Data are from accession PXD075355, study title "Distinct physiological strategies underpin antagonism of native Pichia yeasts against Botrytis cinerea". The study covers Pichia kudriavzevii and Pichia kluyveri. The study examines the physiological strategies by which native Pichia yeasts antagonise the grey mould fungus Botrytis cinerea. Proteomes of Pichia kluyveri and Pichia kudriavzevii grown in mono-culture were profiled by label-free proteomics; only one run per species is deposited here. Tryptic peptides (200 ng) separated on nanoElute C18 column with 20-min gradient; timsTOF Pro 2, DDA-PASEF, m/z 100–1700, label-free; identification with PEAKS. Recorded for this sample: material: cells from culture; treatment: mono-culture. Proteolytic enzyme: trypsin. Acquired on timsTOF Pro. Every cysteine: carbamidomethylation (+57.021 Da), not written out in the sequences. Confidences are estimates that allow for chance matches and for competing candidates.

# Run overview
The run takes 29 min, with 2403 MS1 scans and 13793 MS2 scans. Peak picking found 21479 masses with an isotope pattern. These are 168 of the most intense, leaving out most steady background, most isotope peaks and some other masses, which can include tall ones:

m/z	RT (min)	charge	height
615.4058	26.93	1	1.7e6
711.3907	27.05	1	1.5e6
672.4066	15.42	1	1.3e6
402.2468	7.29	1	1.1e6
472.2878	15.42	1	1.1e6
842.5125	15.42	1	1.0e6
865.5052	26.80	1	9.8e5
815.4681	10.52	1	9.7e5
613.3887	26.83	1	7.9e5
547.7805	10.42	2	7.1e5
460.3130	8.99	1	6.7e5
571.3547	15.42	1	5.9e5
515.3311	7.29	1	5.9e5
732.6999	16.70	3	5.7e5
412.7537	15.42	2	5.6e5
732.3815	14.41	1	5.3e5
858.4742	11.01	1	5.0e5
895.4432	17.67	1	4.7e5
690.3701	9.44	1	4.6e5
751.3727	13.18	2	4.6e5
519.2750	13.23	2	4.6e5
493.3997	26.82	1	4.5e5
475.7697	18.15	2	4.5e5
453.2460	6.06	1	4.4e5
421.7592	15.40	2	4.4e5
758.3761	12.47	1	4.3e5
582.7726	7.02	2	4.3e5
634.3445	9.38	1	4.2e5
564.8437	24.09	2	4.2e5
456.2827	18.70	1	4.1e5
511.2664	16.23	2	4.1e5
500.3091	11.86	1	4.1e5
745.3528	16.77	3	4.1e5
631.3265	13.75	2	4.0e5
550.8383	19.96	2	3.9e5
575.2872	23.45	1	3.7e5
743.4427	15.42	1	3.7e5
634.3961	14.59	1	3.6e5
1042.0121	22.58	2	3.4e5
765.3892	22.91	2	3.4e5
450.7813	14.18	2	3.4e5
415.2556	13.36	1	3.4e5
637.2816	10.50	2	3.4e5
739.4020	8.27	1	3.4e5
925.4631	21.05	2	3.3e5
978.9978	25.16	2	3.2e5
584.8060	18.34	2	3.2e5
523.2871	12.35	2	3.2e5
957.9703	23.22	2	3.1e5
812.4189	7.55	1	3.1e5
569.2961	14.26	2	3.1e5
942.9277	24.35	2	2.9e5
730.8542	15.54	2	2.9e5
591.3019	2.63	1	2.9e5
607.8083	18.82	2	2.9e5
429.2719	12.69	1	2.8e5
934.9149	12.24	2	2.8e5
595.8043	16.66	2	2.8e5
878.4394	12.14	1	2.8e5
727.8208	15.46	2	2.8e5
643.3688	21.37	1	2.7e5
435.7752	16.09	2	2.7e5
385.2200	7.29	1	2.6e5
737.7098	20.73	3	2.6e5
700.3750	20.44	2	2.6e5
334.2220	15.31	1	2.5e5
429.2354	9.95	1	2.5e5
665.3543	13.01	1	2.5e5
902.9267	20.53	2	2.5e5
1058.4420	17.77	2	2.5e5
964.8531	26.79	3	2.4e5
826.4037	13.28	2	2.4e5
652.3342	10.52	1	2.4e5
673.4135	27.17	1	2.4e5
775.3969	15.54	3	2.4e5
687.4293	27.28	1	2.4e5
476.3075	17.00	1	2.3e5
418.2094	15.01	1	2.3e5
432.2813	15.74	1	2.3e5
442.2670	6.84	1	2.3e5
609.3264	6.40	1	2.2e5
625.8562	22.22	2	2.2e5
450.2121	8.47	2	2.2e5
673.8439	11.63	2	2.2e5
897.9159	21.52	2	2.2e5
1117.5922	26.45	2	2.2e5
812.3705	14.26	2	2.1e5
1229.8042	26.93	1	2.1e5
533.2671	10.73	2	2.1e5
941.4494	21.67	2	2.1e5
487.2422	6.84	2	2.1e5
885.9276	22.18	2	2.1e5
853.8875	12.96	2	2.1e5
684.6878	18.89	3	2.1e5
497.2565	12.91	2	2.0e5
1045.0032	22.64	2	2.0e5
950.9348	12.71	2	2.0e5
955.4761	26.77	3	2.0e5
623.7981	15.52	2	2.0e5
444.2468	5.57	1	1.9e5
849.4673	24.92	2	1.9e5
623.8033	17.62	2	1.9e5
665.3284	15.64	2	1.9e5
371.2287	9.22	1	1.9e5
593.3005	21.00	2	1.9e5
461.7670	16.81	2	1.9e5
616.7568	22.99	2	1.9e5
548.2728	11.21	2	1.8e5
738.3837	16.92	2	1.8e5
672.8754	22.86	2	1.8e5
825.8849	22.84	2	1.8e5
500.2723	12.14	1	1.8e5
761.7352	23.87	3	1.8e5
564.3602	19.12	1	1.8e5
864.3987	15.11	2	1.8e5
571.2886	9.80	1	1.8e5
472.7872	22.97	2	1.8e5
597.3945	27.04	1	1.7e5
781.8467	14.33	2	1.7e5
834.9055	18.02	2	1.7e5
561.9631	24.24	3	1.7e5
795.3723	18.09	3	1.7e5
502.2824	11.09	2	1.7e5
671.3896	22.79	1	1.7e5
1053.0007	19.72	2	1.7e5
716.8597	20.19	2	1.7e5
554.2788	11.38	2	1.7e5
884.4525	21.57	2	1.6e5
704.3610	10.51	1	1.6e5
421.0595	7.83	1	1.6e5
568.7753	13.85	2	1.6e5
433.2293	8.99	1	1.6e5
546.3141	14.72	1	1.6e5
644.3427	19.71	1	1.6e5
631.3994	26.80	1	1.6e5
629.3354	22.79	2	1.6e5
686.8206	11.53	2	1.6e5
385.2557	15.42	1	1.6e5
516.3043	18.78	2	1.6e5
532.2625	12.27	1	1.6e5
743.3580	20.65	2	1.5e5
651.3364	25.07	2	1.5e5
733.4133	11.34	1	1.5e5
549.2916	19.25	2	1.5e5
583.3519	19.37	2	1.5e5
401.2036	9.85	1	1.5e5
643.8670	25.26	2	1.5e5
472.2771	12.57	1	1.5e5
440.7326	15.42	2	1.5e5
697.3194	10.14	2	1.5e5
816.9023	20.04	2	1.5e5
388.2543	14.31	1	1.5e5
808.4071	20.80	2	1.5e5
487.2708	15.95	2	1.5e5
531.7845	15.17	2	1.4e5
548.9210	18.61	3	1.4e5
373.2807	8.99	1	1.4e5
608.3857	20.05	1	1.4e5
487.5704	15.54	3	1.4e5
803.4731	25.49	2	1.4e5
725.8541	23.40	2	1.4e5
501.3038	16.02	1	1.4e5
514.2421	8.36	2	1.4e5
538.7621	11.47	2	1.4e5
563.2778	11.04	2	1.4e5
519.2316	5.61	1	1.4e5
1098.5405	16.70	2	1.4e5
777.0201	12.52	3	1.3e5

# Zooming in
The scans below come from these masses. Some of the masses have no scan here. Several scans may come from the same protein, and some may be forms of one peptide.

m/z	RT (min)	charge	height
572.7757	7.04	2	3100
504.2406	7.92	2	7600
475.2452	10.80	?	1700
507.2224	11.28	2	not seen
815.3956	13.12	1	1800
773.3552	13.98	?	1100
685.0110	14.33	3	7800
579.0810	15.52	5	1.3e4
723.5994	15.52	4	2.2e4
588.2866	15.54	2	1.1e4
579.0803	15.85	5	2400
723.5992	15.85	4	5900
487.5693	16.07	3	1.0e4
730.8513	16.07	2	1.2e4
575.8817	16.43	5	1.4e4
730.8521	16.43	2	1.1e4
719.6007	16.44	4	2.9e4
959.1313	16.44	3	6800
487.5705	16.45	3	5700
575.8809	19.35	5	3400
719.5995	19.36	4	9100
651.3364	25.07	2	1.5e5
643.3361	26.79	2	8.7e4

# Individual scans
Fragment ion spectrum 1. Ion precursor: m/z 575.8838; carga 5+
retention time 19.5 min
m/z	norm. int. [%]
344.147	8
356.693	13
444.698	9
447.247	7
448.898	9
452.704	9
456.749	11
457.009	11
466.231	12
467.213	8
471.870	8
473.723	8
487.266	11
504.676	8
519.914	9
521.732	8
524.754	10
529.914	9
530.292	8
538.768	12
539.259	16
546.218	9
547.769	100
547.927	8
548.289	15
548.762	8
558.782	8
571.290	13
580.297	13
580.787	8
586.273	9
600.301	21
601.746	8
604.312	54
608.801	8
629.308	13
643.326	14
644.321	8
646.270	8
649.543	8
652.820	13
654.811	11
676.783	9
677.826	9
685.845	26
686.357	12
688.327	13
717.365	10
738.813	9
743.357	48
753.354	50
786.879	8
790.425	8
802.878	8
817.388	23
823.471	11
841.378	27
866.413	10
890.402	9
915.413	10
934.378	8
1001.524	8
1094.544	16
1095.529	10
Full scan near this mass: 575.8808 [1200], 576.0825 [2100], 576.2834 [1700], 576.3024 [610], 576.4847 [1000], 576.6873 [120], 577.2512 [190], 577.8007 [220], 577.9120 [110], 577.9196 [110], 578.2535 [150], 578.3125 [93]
Suggested sequence: LISHLHDGQGTGSSDYIPRPYDSTMK
Assignment confidence: 90%
Other possibilities: none
Assigned peaks:
* 466.231 = y4
* 538.768 = y9-H2O^2
* 539.259 = y9-NH3^2
* 547.769 = y9^2
* 571.290 = b11-H2O^2
* 580.297 = b11^2
* 600.301 = b12-NH3^2
* 604.312 = y10^2
* 608.801 = b12^2
* 629.308 = int(PRPYD)
* 643.326 = b13-H2O^2
* 685.845 = y11^2
* 743.357 = y12^2
* 753.354 = b15^2
* 786.879 = y13^2
* 841.378 = y7
* 1001.524 = b9

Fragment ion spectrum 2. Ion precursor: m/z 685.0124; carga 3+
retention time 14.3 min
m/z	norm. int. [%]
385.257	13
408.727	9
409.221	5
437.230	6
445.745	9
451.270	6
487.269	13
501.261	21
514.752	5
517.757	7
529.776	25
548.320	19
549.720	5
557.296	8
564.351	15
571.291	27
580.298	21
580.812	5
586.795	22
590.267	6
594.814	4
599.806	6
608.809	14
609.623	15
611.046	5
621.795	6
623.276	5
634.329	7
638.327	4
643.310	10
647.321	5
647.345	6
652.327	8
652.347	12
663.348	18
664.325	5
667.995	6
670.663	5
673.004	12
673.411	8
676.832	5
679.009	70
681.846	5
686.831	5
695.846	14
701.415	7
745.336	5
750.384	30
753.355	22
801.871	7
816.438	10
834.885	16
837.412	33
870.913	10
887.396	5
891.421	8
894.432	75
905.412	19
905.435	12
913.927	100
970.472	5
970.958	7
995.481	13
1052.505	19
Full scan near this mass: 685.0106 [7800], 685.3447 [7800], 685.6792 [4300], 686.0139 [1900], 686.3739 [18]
Relative to scan 1, the neutral mass is about 822.37 Da lighter. Recurring here: scan 1's b11^2, b12^2 and b15^2.
Suggested sequence: LISHLHDGQGTGSSDYIPR
Assignment confidence: 99%
Other possibilities: none
Assigned peaks:
* 385.257 = y3
* 408.727 = b7^2
* 437.230 = b8^2
* 451.270 = b4
* 501.261 = b9^2
* 517.757 = y10-H2O^2
* 529.776 = b10^2
* 548.320 = y4
* 564.351 = b5
* 571.291 = b11-H2O^2
* 580.298 = b11^2
* 599.806 = b12-H2O^2
* 608.809 = b12^2
* 609.623 = y17^3
* 643.310 = b13-H2O^2
* 652.327 = b13^2
* 663.348 = y5
* 679.009 = p-H2O^3
* 686.831 = b14-H2O^2
* 695.846 = b14^2
* 701.415 = b6
* 745.336 = y14^2
* 750.384 = y6
* 753.355 = b15^2
* 801.871 = y15^2
* 816.438 = b7
* 834.885 = b16^2
* 837.412 = y7
* 891.421 = b17^2
* 894.432 = y8
* 905.412 = y17-NH3^2
* 913.927 = y17^2
* 970.472 = y18^2
* 995.481 = y9
* 1052.505 = y10

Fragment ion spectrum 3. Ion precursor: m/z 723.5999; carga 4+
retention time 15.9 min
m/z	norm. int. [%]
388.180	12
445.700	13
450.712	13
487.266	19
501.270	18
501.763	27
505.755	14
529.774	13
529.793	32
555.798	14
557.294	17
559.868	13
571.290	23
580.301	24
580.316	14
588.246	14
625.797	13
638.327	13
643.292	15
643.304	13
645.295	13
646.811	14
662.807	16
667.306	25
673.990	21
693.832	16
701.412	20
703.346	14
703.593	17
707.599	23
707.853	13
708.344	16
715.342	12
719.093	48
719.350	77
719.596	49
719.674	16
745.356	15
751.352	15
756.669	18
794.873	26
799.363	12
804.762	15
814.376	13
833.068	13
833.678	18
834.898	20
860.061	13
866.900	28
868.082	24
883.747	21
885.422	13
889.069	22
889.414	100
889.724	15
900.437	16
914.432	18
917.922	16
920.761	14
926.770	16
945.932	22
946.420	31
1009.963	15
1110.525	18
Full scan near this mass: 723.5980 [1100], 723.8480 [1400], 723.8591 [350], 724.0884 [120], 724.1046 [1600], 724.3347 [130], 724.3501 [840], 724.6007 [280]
Compared with scan 1, this peptide measures about 15.99 Da heavier. Shared peaks include that scan's b11^2. Shifted by that mass, divided by the ion's charge: scan 1's y11^2 to 693.832, y12^2 to 751.352, y13^2 to 794.873.
Suggested sequence: LISHLHDGQGTGSSDYIPRPYDSTM[+15.9949]K
Assignment confidence: 98%
Other possibilities: none
Assigned peaks:
* 501.270 = b9^2
* 529.774 = b10^2
* 571.290 = b11-H2O^2
* 580.301 = b11^2
* 645.295 = y23^4
* 693.832 = y11^2
* 701.412 = b6
* 707.599 = p-CH4SO^4
* 707.853 = p-CH4SO^4 iso1
* 719.093 = p-H2O^4
* 719.350 = p-NH3^4
* 719.596 = p-NH3^4 iso1
* 751.352 = y12^2
* 794.873 = y13^2
* 814.376 = y22^3
* 833.068 = b23^3
* 834.898 = b16^2
* 860.061 = y23^3
* 866.900 = y15^2
* 889.069 = y24^3
* 926.770 = y25^3
* 945.932 = y17^2
* 1009.963 = y18^2
* 1110.525 = y9

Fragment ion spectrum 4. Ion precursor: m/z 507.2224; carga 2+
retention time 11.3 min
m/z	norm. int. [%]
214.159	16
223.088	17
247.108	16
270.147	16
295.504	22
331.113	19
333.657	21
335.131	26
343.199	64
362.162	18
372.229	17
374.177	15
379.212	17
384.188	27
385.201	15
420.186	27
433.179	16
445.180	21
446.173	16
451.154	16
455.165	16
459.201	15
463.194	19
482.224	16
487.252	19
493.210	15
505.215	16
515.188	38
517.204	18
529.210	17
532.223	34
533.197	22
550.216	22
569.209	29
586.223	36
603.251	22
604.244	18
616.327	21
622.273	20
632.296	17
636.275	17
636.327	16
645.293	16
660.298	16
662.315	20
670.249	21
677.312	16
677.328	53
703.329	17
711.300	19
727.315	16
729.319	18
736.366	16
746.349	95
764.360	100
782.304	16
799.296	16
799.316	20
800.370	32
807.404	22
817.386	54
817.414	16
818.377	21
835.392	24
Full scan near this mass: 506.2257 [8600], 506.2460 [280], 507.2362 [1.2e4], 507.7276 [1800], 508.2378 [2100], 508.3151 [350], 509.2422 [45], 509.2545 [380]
Suggested sequence: TLQYGNSAC
Assignment confidence: 98%
Other possibilities: none
Assigned peaks:
* 343.199 = b3
* 451.154 = y4
* 463.194 = int(QYGN)
* 660.298 = b6-NH3
* 677.328 = b6
* 736.366 = a7
* 746.349 = b7-H2O
* 764.360 = b7
* 799.296 = y7
* 807.404 = a8
* 817.386 = b8-H2O
* 818.377 = b8-NH3
* 835.392 = b8

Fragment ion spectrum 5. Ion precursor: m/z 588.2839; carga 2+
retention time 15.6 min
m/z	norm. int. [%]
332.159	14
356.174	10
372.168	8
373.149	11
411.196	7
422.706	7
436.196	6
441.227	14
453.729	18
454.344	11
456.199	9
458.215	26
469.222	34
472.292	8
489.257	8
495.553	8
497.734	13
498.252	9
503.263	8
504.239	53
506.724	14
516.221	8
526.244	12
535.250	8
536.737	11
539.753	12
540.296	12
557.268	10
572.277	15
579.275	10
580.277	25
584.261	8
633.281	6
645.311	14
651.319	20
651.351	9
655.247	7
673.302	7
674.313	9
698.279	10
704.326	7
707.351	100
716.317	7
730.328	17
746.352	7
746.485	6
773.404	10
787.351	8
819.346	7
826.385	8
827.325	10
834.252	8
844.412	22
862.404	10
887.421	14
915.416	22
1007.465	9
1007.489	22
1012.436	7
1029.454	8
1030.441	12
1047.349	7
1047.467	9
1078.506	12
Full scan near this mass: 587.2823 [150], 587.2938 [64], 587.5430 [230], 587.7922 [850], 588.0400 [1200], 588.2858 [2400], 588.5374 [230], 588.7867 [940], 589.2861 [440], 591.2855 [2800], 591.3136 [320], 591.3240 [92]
Suggested sequence: PAYHGFGGQNK
Assignment confidence: 99%
Other possibilities: none
Assigned peaks:
* 332.159 = b3
* 372.168 = int(AYH)
* 422.706 = y8^2
* 441.227 = a4
* 458.215 = b9^2
* 469.222 = b4
* 503.263 = y5
* 504.239 = y9^2
* 506.724 = b10-NH3^2
* 526.244 = b5
* 539.753 = y10^2
* 579.275 = p-H2O^2
* 645.311 = a6
* 673.302 = b6
* 707.351 = y7
* 730.328 = b7
* 787.351 = b8
* 844.412 = y8
* 887.421 = a9
* 915.416 = b9
* 1007.465 = y9
* 1012.436 = b10-NH3
* 1029.454 = b10
* 1078.506 = y10

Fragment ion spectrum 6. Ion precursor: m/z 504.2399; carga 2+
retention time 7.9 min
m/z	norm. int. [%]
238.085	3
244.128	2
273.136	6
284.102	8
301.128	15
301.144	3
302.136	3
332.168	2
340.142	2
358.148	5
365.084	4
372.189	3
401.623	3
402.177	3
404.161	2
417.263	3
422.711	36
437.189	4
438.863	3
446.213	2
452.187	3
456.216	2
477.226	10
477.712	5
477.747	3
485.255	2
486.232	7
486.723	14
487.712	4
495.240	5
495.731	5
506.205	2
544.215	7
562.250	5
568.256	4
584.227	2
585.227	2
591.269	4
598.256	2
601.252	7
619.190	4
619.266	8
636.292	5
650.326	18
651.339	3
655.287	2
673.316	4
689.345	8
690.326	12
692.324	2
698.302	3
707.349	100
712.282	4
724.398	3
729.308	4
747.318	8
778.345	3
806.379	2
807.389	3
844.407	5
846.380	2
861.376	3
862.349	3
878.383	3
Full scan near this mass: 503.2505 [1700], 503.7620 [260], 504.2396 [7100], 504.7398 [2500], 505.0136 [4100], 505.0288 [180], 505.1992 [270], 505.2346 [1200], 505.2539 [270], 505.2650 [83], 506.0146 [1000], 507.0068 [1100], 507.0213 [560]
Compared with scan 5, the neutral mass is about 168.09 Da lighter. Recurring here: that scan's y7, y8 and y8^2. Moved by the same mass: that scan's b4 to 301.128 (b2 here), b5 to 358.148 (b3 here), b7 to 562.250 (b5 here), b8 to 619.266 (b6 here), b9 to 747.318 (b7 here).
Suggested sequence: YHGFGGQNK
Assignment confidence: 99%
Other possibilities: none
Assigned peaks:
* 244.128 = y2-NH3
* 273.136 = a2
* 301.128 = b2
* 340.142 = b3-H2O
* 358.148 = b3
* 372.189 = y3-NH3
* 422.711 = y8^2
* 486.232 = y5-NH3
* 495.240 = p-H2O^2
* 495.731 = p-NH3^2
* 562.250 = b5
* 591.269 = a6
* 601.252 = b6-H2O
* 619.266 = b6
* 650.326 = y6
* 690.326 = y7-NH3
* 707.349 = y7
* 729.308 = b7-H2O
* 747.318 = b7
* 844.407 = y8
* 861.376 = b8

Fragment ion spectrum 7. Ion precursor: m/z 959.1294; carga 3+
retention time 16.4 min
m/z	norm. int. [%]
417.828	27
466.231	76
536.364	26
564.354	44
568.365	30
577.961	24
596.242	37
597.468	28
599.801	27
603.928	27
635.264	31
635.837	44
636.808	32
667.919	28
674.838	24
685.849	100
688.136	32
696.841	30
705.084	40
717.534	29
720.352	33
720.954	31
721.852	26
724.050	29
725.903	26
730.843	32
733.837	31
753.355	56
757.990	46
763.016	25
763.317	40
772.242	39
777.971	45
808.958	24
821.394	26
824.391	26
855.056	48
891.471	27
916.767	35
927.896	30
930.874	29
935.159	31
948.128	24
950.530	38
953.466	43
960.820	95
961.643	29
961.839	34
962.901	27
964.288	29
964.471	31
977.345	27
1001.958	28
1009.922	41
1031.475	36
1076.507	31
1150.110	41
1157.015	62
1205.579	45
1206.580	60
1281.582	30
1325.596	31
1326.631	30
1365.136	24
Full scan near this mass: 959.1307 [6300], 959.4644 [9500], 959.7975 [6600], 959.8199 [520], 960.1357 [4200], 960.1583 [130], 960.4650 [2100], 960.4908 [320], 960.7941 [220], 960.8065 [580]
The same neutral mass as scan 1, in a different charge state, but 3 min earlier. The peaks in common include scan 1's b15^2, y4 and y11^2.
Suggested sequence: LISHLHDGQGTGSSDYIPRPYDSTMK
Assignment confidence: 60%
Other possibilities: another sequence or form [40%]
Assigned peaks:
* 466.231 = y4
* 564.354 = b5
* 599.801 = b12-H2O^2
* 685.849 = y11^2
* 753.355 = b15^2
* 821.394 = y14-H2O^2
* 953.466 = p-NH3^3
* 1001.958 = y18^2
* 1076.507 = y9-H2O
* 1205.579 = b22^2
* 1281.582 = y23^2
* 1365.136 = b25^2

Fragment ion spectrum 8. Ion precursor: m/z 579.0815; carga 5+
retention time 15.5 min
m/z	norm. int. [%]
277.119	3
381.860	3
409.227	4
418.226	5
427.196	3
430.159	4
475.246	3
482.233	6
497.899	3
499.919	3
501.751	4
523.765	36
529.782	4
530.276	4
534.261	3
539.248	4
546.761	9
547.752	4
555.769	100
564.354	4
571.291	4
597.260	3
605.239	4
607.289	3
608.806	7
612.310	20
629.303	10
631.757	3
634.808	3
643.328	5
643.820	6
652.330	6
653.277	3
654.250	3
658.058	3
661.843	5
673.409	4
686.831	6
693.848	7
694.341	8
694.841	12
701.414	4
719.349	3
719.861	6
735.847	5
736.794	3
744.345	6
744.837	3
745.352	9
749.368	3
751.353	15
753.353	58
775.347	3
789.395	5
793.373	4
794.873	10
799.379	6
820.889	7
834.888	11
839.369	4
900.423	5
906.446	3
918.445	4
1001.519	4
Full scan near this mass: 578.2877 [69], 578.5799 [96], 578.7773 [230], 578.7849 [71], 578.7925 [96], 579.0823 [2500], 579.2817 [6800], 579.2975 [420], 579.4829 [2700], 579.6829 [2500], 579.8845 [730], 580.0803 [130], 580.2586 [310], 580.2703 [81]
Same neutral mass as scan 3, at another charge and at about the same time. Recurring here: that scan's b6, b10^2, b16^2, y11^2, y12^2 and y13^2.
Suggested sequence: LISHLHDGQGTGSSDYIPRPYDSTM[+15.9949]K
Assignment confidence: 90%
Other possibilities: none
Assigned peaks:
* 277.119 = y2-NH3
* 475.246 = int(SHLH)
* 482.233 = y4
* 529.782 = b10^2
* 546.761 = y9-H2O^2
* 555.769 = y9^2
* 564.354 = b5
* 571.291 = b11-H2O^2
* 597.260 = y5
* 608.806 = b12^2
* 612.310 = y10^2
* 629.303 = int(PRPYD)
* 643.328 = b13-H2O^2
* 643.820 = b13-NH3^2
* 652.330 = b13^2
* 661.843 = y11-CH4SO^2
* 686.831 = b14-H2O^2
* 693.848 = y11^2
* 701.414 = b6
* 744.345 = b15-H2O^2
* 744.837 = b15-NH3^2
* 751.353 = y12^2
* 753.353 = b15^2
* 793.373 = y7-CH4SO
* 794.873 = y13^2
* 834.888 = b16^2
* 839.369 = y7-H2O
* 1001.519 = b9

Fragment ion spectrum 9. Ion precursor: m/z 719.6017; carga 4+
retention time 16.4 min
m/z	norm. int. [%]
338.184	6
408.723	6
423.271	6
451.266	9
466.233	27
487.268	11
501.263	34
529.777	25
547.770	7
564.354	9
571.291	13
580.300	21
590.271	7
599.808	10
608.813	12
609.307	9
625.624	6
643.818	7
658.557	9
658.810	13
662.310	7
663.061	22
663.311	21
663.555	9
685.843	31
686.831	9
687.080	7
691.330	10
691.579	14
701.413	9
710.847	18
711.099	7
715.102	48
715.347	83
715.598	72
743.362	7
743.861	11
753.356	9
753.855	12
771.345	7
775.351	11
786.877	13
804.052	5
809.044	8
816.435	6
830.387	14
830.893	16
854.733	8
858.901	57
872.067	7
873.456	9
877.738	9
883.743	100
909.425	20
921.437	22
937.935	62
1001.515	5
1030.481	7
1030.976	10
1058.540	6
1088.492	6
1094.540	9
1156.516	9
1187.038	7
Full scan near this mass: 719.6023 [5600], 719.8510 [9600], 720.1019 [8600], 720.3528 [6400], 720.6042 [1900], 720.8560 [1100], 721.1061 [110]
Same neutral mass as scan 1, at another charge, but 3 min earlier. Shared peaks include that scan's b11^2, b12^2, b15^2, y4, y9^2, y11^2, y12^2 and y13^2.
Suggested sequence: LISHLHDGQGTGSSDYIPRPYDSTMK
Assignment confidence: 99%
Other possibilities: none
Assigned peaks:
* 338.184 = int(ISH)
* 408.723 = b7^2
* 423.271 = a4
* 451.266 = b4
* 466.233 = y4
* 501.263 = b9^2
* 529.777 = b10^2
* 547.770 = y9^2
* 564.354 = b5
* 571.291 = b11-H2O^2
* 580.300 = b11^2
* 599.808 = b12-H2O^2
* 608.813 = b12^2
* 625.624 = y17^3
* 643.818 = b13-NH3^2
* 663.061 = y24^4
* 663.311 = y24^4 iso1
* 685.843 = y11^2
* 686.831 = b14-H2O^2
* 691.330 = y25^4
* 691.579 = y25^4 iso1
* 701.413 = b6
* 715.102 = p-H2O^4
* 715.347 = p-NH3^4
* 715.598 = p-NH3^4 iso1
* 743.362 = y12^2
* 743.861 = y12^2 iso1
* 753.356 = b15^2
* 753.855 = b15^2 iso1
* 771.345 = y21^3
* 786.877 = y13^2
* 804.052 = b22^3
* 809.044 = y22^3
* 816.435 = b7
* 830.387 = y14^2
* 830.893 = y14^2 iso1
* 854.733 = y23^3
* 858.901 = y15^2
* 873.456 = b8
* 883.743 = y24^3
* 909.425 = y16^2
* 921.437 = y25^3
* 937.935 = y17^2
* 1001.515 = b9
* 1030.481 = y19^2
* 1030.976 = y19^2 iso1
* 1058.540 = b10
* 1094.540 = y9
* 1156.516 = y21^2

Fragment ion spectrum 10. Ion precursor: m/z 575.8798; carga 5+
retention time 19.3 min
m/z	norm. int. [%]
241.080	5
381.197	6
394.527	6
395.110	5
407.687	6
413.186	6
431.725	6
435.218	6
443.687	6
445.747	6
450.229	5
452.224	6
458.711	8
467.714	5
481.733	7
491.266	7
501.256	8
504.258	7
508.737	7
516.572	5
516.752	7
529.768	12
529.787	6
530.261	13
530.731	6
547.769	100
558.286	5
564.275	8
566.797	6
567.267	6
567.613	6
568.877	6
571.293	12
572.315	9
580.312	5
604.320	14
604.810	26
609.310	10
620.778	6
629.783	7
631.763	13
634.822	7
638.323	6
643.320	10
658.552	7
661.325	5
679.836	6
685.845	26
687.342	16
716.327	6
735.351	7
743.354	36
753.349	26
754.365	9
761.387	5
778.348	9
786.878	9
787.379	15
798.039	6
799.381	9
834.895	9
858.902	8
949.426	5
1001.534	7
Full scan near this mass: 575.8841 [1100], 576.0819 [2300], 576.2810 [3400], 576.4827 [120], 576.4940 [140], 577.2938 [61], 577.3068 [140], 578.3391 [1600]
The same neutral mass as scan 9, at another charge, but 3 min later. Shared peaks include scan 9's b9^2, b10^2, b15^2, y9^2, y11^2, y12^2, y13^2 and y15^2.
Suggested sequence: LISHLHDGQGTGSSDYIPRPYDSTMK
Assignment confidence: 90%
Other possibilities: none
Assigned peaks:
* 435.218 = b13^3
* 501.256 = b9^2
* 529.768 = b10^2
* 547.769 = y9^2
* 571.293 = b11-H2O^2
* 604.320 = y10^2
* 643.320 = b13-H2O^2
* 685.845 = y11^2
* 743.354 = y12^2
* 753.349 = b15^2
* 778.348 = y13-NH3^2
* 786.878 = y13^2
* 787.379 = y13^2 iso1
* 834.895 = b16^2
* 858.902 = y15^2
* 1001.534 = b9

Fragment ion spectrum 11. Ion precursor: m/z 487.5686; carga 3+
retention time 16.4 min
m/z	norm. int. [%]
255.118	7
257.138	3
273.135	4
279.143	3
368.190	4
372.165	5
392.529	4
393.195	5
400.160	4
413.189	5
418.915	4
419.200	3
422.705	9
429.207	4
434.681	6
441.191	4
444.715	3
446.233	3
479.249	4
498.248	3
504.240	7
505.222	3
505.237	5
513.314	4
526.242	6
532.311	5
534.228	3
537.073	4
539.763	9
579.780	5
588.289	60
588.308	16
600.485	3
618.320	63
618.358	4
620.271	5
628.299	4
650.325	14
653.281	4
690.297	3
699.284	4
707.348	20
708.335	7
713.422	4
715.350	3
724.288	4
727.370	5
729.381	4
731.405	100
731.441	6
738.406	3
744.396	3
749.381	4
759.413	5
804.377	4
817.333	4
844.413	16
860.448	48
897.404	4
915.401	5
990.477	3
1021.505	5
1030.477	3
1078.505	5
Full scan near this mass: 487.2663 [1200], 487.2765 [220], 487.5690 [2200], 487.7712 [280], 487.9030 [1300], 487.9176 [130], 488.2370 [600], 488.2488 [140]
Against scan 5, the neutral mass is about 285.13 Da heavier. The peaks in common include that scan's y7, y8, y8^2, y9^2, y10 and y10^2.
Suggested sequence: DGIPAYHGFGGQNK
Assignment confidence: 99%
Other possibilities: none
Assigned peaks:
* 372.165 = int(AYH)
* 422.705 = y8^2
* 429.207 = y4-NH3
* 446.233 = y4
* 504.240 = y9^2
* 505.222 = int(YHGF)
* 526.242 = int(PAYHG)
* 539.763 = y10^2
* 579.780 = y11-NH3^2
* 588.289 = y11^2
* 650.325 = y6
* 707.348 = y7
* 844.413 = y8
* 1078.505 = y10

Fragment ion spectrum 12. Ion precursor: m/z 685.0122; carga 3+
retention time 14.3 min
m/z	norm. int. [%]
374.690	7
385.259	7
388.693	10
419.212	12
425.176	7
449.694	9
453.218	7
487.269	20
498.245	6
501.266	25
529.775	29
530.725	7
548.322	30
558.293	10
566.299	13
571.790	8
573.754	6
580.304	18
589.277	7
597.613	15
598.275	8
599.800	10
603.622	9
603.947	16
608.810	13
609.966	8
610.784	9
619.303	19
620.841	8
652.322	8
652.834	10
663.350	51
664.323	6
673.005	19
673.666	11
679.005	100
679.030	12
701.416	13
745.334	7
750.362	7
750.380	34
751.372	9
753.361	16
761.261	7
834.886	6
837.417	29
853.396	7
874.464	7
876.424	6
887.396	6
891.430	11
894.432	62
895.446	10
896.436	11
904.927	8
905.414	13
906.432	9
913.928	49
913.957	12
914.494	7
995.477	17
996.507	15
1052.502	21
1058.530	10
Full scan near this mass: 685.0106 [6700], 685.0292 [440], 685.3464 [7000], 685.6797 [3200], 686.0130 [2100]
Same precursor as scan 2 and at about the same time. Recurring here: scan 2's y5, y6, y7, y8, y9, y10, y14^2 and y17^2.
Suggested sequence: LISHLHDGQGTGSSDYIPR
Assignment confidence: 99%
Other possibilities: none
Assigned peaks:
* 385.259 = y3
* 419.212 = y7^2
* 498.245 = y9^2
* 501.266 = b9^2
* 529.775 = b10^2
* 548.322 = y4
* 571.790 = b11-NH3^2
* 580.304 = b11^2
* 599.800 = b12-H2O^2
* 608.810 = b12^2
* 610.784 = y12-NH3^2
* 619.303 = y12^2
* 652.322 = b13^2
* 663.350 = y5
* 679.005 = p-H2O^3
* 701.416 = b6
* 745.334 = y14^2
* 750.380 = y6
* 753.361 = b15^2
* 834.886 = b16^2
* 837.417 = y7
* 876.424 = y8-H2O
* 891.430 = b17^2
* 894.432 = y8
* 904.927 = y17-H2O^2
* 905.414 = y17-NH3^2
* 913.928 = y17^2
* 995.477 = y9
* 1052.502 = y10
* 1058.530 = b10

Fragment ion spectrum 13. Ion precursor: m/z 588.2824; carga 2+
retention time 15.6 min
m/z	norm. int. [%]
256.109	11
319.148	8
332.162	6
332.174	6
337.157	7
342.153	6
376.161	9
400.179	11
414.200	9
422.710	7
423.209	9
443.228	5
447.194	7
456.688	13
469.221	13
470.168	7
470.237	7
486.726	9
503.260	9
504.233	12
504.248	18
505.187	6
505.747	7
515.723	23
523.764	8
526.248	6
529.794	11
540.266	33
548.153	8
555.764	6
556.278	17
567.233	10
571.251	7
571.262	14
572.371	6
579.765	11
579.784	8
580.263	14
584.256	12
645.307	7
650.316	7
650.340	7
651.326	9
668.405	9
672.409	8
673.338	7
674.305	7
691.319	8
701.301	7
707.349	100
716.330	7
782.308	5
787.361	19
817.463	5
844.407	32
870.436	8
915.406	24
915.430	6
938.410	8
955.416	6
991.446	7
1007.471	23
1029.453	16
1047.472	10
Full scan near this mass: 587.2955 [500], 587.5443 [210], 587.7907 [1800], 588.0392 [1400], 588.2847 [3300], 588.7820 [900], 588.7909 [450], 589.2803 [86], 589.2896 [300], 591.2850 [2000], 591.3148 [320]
The same precursor as scan 5 and at about the same time. Shared peaks include scan 5's b9, b10, y5, y7, y8, y8^2, y9 and y9^2.
Suggested sequence: PAYHGFGGQNK
Assignment confidence: 99%
Other possibilities: none
Assigned peaks:
* 332.162 = b3
* 337.157 = b6^2
* 414.200 = y8-NH3^2
* 422.710 = y8^2
* 469.221 = b4
* 503.260 = y5
* 504.233 = y9^2
* 526.248 = b5
* 579.765 = p-NH3^2
* 580.263 = p-NH3^2 iso1
* 650.316 = y6
* 707.349 = y7
* 787.361 = b8
* 844.407 = y8
* 915.406 = b9
* 1007.471 = y9
* 1029.453 = b10

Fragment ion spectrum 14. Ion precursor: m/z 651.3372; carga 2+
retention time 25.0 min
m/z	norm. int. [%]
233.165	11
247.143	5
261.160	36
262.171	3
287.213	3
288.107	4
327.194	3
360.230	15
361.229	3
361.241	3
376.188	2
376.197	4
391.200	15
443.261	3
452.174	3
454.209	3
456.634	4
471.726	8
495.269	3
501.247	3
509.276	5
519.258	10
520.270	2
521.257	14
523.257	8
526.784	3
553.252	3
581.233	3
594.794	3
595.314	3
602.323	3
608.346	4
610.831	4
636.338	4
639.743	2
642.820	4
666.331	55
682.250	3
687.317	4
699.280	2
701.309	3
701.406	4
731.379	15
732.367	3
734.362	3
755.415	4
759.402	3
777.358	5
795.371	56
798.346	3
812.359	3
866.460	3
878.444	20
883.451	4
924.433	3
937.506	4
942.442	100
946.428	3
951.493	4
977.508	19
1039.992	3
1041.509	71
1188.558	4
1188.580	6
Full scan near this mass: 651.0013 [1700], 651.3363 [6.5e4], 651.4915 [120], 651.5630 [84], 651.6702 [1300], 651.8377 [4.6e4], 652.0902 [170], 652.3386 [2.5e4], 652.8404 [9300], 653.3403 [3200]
Suggested sequence: IFVFEFQM[+15.9949]PK
Assignment confidence: 98%
Other possibilities: none
Assigned peaks:
* 233.165 = a2
* 247.143 = int(FV)
* 261.160 = b2
* 360.230 = b3
* 376.188 = int(VFE)
* 391.200 = y3
* 471.726 = y7^2
* 501.247 = y4-H2O
* 519.258 = y4
* 521.257 = y8^2
* 523.257 = int(FVFE)
* 594.794 = y9^2
* 608.346 = a5
* 636.338 = b5
* 642.820 = p-NH3^2
* 666.331 = y5
* 777.358 = y6-H2O
* 795.371 = y6
* 878.444 = y7-CH4SO
* 924.433 = y7-H2O
* 942.442 = y7
* 977.508 = y8-CH4SO
* 1041.509 = y8
* 1188.580 = y9

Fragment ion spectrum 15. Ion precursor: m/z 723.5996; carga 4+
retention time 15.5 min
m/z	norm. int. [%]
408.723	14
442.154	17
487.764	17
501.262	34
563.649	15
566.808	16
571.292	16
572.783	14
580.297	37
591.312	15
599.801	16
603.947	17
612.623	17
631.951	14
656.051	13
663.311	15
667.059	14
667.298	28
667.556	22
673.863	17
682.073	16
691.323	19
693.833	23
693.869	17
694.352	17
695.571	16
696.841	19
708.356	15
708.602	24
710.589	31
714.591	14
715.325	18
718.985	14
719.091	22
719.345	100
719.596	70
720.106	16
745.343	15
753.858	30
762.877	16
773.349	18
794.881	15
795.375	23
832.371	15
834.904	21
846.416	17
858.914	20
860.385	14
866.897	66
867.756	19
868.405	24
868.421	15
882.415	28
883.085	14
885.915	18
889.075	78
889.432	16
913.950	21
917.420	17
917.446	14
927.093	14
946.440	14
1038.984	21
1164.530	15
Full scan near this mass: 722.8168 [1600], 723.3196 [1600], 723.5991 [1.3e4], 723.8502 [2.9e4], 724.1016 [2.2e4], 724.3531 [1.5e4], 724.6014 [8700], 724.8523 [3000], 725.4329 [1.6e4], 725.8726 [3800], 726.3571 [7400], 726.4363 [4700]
The same precursor as scan 3 and at about the same time. Shared peaks include that scan's b9^2, b11^2, y11^2, y13^2, y15^2 and y24^3.
Suggested sequence: LISHLHDGQGTGSSDYIPRPYDSTM[+15.9949]K
Assignment confidence: 90%
Other possibilities: none
Assigned peaks:
* 408.723 = b7^2
* 501.262 = b9^2
* 571.292 = b11-H2O^2
* 580.297 = b11^2
* 599.801 = b12-H2O^2
* 667.059 = y24^4
* 693.833 = y11^2
* 719.091 = p-H2O^4
* 719.345 = p-NH3^4
* 719.596 = p-NH3^4 iso1
* 762.877 = y13-CH4SO^2
* 794.881 = y13^2
* 834.904 = y15-CH4SO^2
* 866.897 = y15^2
* 882.415 = b17-H2O^2
* 889.075 = y24^3
* 917.420 = y16^2
* 1164.530 = y21^2

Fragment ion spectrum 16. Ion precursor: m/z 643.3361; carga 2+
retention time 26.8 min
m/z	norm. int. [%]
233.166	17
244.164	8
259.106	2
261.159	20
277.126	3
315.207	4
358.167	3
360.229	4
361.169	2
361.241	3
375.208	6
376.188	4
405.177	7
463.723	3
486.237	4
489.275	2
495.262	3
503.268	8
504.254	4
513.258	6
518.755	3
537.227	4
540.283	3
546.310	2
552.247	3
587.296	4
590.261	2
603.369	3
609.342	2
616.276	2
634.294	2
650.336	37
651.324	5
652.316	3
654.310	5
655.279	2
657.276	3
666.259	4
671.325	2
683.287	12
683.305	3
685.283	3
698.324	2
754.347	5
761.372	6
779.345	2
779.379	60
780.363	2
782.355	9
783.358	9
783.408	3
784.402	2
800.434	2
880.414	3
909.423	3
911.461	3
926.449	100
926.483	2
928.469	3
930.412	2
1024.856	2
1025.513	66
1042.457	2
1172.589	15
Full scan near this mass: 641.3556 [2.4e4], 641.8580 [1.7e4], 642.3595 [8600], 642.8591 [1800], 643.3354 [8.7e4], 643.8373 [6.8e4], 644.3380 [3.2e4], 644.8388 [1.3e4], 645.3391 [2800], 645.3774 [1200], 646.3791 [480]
Relative to scan 14, this peptide measures about 16.00 Da lighter. Shared peaks include that scan's b2 and b3. Shifted by that mass: that scan's y3 to 375.208, y4 to 503.268, y5 to 650.336, y6 to 779.379, y7 to 926.449.
Suggested sequence: IFVFEFQMPK
Assignment confidence: 99%
Other possibilities: none
Assigned peaks:
* 233.166 = a2
* 244.164 = y2
* 261.159 = b2
* 360.229 = b3
* 375.208 = y3
* 376.188 = int(VFE)
* 405.177 = int(EFQ)
* 463.723 = y7^2
* 486.237 = y4-NH3
* 503.268 = y4
* 504.254 = y8-H2O^2
* 513.258 = y8^2
* 552.247 = int(FEFQ)
* 650.336 = y5
* 761.372 = y6-H2O
* 779.379 = y6
* 783.408 = b6
* 909.423 = y7-NH3
* 911.461 = b7
* 926.449 = y7
* 1025.513 = y8
* 1172.589 = y9

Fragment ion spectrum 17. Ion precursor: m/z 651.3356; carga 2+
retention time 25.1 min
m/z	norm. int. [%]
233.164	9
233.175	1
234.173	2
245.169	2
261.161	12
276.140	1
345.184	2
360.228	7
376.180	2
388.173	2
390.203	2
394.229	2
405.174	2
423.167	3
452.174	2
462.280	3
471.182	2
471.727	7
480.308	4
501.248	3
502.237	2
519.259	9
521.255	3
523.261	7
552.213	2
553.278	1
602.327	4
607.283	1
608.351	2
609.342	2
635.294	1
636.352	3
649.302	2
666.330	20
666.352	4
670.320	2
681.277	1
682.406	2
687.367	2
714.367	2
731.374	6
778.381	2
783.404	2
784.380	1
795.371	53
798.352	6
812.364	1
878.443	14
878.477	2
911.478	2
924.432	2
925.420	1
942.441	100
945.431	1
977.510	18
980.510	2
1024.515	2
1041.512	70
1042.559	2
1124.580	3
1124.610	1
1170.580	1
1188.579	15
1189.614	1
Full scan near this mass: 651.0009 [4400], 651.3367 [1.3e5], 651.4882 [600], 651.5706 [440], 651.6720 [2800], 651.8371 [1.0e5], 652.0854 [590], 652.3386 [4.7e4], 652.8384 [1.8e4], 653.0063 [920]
The same precursor as scan 14 and at about the same time. The peaks in common include scan 14's y4, y5, y6, y7, y7^2, y8, y8^2 and y9.
Suggested sequence: IFVFEFQM[+15.9949]PK
Assignment confidence: 98%
Other possibilities: none
Assigned peaks:
* 233.164 = a2
* 261.161 = b2
* 360.228 = b3
* 471.727 = y7^2
* 501.248 = y4-H2O
* 502.237 = y4-NH3
* 519.259 = y4
* 521.255 = y8^2
* 552.213 = int(EFQM[+15.9949])
* 649.302 = y5-NH3
* 666.330 = y5
* 731.374 = y6-CH4SO
* 783.404 = b6
* 795.371 = y6
* 878.443 = y7-CH4SO
* 911.478 = b7
* 924.432 = y7-H2O
* 925.420 = y7-NH3
* 942.441 = y7
* 977.510 = y8-CH4SO
* 1041.512 = y8
* 1124.580 = y9-CH4SO
* 1170.580 = y9-H2O
* 1188.579 = y9

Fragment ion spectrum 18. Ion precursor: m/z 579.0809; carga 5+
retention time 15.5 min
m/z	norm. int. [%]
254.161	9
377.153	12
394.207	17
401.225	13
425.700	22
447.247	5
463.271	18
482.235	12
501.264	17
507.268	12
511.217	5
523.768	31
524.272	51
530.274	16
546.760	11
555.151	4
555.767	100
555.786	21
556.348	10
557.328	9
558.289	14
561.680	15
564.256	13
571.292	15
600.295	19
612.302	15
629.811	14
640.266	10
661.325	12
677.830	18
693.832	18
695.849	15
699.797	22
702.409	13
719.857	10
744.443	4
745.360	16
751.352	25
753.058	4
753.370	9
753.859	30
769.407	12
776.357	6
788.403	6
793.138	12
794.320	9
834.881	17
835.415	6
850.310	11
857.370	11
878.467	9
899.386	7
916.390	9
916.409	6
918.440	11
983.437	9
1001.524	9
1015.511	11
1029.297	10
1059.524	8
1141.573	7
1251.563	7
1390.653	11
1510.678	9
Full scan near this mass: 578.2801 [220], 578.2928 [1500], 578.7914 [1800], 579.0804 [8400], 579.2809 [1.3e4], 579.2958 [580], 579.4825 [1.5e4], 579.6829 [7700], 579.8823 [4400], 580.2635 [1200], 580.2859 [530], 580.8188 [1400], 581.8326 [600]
Same neutral mass as scan 3, in a different charge state and at about the same time. Recurring here: that scan's b9^2, b16^2, y11^2 and y12^2.
Suggested sequence: LISHLHDGQGTGSSDYIPRPYDSTM[+15.9949]K
Assignment confidence: 90%
Other possibilities: none
Assigned peaks:
* 482.235 = y4
* 501.264 = b9^2
* 523.768 = y9-CH4SO^2
* 546.760 = y9-H2O^2
* 555.767 = y9^2
* 571.292 = b11-H2O^2
* 600.295 = b12-NH3^2
* 612.302 = y10^2
* 693.832 = y11^2
* 695.849 = b14^2
* 751.352 = y12^2
* 834.881 = b16^2
* 857.370 = y7
* 1001.524 = b9
* 1141.573 = b11-H2O
* 1390.653 = b14

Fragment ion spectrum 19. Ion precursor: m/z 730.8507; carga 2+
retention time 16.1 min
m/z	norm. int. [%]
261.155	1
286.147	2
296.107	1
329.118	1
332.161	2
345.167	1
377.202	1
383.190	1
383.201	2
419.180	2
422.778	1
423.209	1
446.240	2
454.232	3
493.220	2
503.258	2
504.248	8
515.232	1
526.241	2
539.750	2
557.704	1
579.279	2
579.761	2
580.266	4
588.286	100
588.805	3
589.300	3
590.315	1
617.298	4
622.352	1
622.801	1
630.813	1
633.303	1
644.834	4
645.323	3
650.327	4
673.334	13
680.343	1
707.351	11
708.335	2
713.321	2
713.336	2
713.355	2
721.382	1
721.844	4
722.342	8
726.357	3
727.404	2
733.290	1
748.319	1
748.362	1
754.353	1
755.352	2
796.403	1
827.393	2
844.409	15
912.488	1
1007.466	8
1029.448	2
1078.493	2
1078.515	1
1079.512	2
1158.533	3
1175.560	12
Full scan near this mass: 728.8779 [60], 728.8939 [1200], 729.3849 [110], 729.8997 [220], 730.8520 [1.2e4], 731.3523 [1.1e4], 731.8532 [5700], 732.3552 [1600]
Same neutral mass as scan 11, at another charge and at about the same time. The peaks in common include that scan's y4, y6, y7, y8, y10, y10^2 and y11^2.
Suggested sequence: DGIPAYHGFGGQNK
Assignment confidence: 99%
Other possibilities: none
Assigned peaks:
* 261.155 = y2
* 332.161 = int(PAY)
* 383.190 = b4
* 446.240 = y4
* 454.232 = b5
* 503.258 = y5
* 526.241 = int(PAYHG)
* 539.750 = y10^2
* 579.761 = y11-NH3^2
* 588.286 = y11^2
* 589.300 = a6
* 617.298 = b6
* 633.303 = y6-NH3
* 644.834 = y12^2
* 650.327 = y6
* 673.334 = y13^2
* 707.351 = y7
* 721.844 = p-H2O^2
* 722.342 = p-NH3^2
* 726.357 = a7
* 754.353 = b7
* 827.393 = y8-NH3
* 844.409 = y8
* 1007.466 = y9
* 1078.515 = y10
* 1158.533 = y11-NH3
* 1175.560 = y11

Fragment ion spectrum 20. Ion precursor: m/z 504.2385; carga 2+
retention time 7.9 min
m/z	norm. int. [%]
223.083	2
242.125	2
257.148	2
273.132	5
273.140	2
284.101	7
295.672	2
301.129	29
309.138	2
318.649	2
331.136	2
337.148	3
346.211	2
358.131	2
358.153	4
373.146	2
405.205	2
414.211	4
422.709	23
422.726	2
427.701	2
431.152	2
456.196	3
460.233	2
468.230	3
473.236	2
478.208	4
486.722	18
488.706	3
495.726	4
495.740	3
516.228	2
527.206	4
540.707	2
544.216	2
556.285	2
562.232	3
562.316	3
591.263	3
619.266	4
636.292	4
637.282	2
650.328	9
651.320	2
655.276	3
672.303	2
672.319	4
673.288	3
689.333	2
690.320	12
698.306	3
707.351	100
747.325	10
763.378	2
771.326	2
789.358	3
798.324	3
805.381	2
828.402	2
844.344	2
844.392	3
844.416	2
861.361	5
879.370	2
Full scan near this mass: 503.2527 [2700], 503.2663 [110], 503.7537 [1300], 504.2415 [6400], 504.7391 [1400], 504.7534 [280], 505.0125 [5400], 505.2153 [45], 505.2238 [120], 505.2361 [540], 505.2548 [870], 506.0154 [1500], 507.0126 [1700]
The same precursor as scan 6 and at about the same time. Shared peaks include scan 6's b3, b6, b7, b8, y6, y7, y8 and y8^2.
Suggested sequence: YHGFGGQNK
Assignment confidence: 99%
Other possibilities: none
Assigned peaks:
* 273.132 = a2
* 301.129 = b2
* 358.153 = b3
* 422.709 = y8^2
* 495.726 = p-NH3^2
* 619.266 = b6
* 650.328 = y6
* 690.320 = y7-NH3
* 707.351 = y7
* 747.325 = b7
* 844.344 = b8-NH3
* 844.416 = y8
* 861.361 = b8

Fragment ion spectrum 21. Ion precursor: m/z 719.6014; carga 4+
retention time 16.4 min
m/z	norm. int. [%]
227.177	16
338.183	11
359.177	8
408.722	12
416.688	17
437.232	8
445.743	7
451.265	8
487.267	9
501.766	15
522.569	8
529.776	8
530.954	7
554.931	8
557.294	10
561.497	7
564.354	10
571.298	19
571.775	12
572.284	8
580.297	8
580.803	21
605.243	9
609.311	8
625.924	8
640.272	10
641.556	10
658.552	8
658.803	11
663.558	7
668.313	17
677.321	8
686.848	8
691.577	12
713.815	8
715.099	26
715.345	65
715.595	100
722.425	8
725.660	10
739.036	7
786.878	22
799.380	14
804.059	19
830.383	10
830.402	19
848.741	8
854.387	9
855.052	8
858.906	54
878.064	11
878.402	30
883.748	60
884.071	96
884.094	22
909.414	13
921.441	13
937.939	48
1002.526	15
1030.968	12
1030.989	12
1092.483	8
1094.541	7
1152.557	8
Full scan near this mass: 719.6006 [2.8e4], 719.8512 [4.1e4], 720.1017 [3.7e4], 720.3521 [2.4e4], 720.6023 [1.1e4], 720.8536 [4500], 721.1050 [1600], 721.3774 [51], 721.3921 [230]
The same precursor as scan 9 and at about the same time. Recurring here: that scan's y9, y13^2, y14^2, y15^2, y16^2, y17^2, y24^3 and y25^3.
Suggested sequence: LISHLHDGQGTGSSDYIPRPYDSTMK
Assignment confidence: 99%
Other possibilities: none
Assigned peaks:
* 227.177 = b2
* 338.183 = int(ISH)
* 408.722 = b7^2
* 437.232 = b8^2
* 451.265 = b4
* 529.776 = b10^2
* 564.354 = b5
* 571.298 = b11-H2O^2
* 571.775 = b11-NH3^2
* 580.297 = b11^2
* 668.313 = y18^3
* 677.321 = y11-NH3^2
* 686.848 = b14-H2O^2
* 715.099 = p-H2O^4
* 715.345 = p-NH3^4
* 715.595 = p-NH3^4 iso1
* 725.660 = y20^3
* 786.878 = y13^2
* 804.059 = b22^3
* 830.383 = y14^2
* 858.906 = y15^2
* 883.748 = y24^3
* 909.414 = y16^2
* 921.441 = y25^3
* 937.939 = y17^2
* 1094.541 = y9

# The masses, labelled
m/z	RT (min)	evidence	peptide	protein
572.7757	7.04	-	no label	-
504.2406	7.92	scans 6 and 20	YHGFGGQNK	glucan endo-1,3-beta-D-glucosidase (A0A099P208)
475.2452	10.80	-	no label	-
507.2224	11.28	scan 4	TLQYGNSAC	glucan endo-1,3-beta-D-glucosidase (A0A099P208)
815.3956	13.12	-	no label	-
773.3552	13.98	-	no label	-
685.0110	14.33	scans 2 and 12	LISHLHDGQGTGSSDYIPR	glucan endo-1,3-beta-D-glucosidase (A0A099P208)
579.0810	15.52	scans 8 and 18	LISHLHDGQGTGSSDYIPRPYDSTM[+15.9949]K	glucan endo-1,3-beta-D-glucosidase (A0A099P208)
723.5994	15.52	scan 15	LISHLHDGQGTGSSDYIPRPYDSTM[+15.9949]K	glucan endo-1,3-beta-D-glucosidase (A0A099P208)
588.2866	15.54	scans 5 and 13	PAYHGFGGQNK	glucan endo-1,3-beta-D-glucosidase (A0A099P208)
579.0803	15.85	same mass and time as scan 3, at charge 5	LISHLHDGQGTGSSDYIPRPYDSTM[+15.9949]K	glucan endo-1,3-beta-D-glucosidase (A0A099P208)
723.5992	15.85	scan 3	LISHLHDGQGTGSSDYIPRPYDSTM[+15.9949]K	glucan endo-1,3-beta-D-glucosidase (A0A099P208)
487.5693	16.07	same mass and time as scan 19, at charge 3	DGIPAYHGFGGQNK	glucan endo-1,3-beta-D-glucosidase (A0A099P208)
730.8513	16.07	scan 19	DGIPAYHGFGGQNK	glucan endo-1,3-beta-D-glucosidase (A0A099P208)
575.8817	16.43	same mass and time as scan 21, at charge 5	LISHLHDGQGTGSSDYIPRPYDSTMK	glucan endo-1,3-beta-D-glucosidase (A0A099P208)
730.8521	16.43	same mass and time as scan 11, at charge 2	DGIPAYHGFGGQNK	glucan endo-1,3-beta-D-glucosidase (A0A099P208)
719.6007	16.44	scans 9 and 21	LISHLHDGQGTGSSDYIPRPYDSTMK	glucan endo-1,3-beta-D-glucosidase (A0A099P208)
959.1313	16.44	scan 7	LISHLHDGQGTGSSDYIPRPYDSTMK (uncertain)	glucan endo-1,3-beta-D-glucosidase (A0A099P208), if the peptide is right
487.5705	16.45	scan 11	DGIPAYHGFGGQNK	glucan endo-1,3-beta-D-glucosidase (A0A099P208)
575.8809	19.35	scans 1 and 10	LISHLHDGQGTGSSDYIPRPYDSTMK	glucan endo-1,3-beta-D-glucosidase (A0A099P208)
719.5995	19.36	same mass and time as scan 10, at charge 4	LISHLHDGQGTGSSDYIPRPYDSTMK	glucan endo-1,3-beta-D-glucosidase (A0A099P208)
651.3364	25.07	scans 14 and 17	IFVFEFQM[+15.9949]PK	glucan endo-1,3-beta-D-glucosidase (A0A099P208)
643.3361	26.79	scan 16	IFVFEFQMPK	glucan endo-1,3-beta-D-glucosidase (A0A099P208)

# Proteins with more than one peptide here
- Scans 1, 2, 3, 4, 5, 6, 8, 9, 10, 11, 12, 13, 14, 15, 16, 17, 18, 19, 20 and 21: 7 peptides of glucan endo-1,3-beta-D-glucosidase (CAS74_002076, A0A099P208). These scans cover residues 304-327, 351-359 and 382-407 of its 451 residues. Scan 7 may belong here too.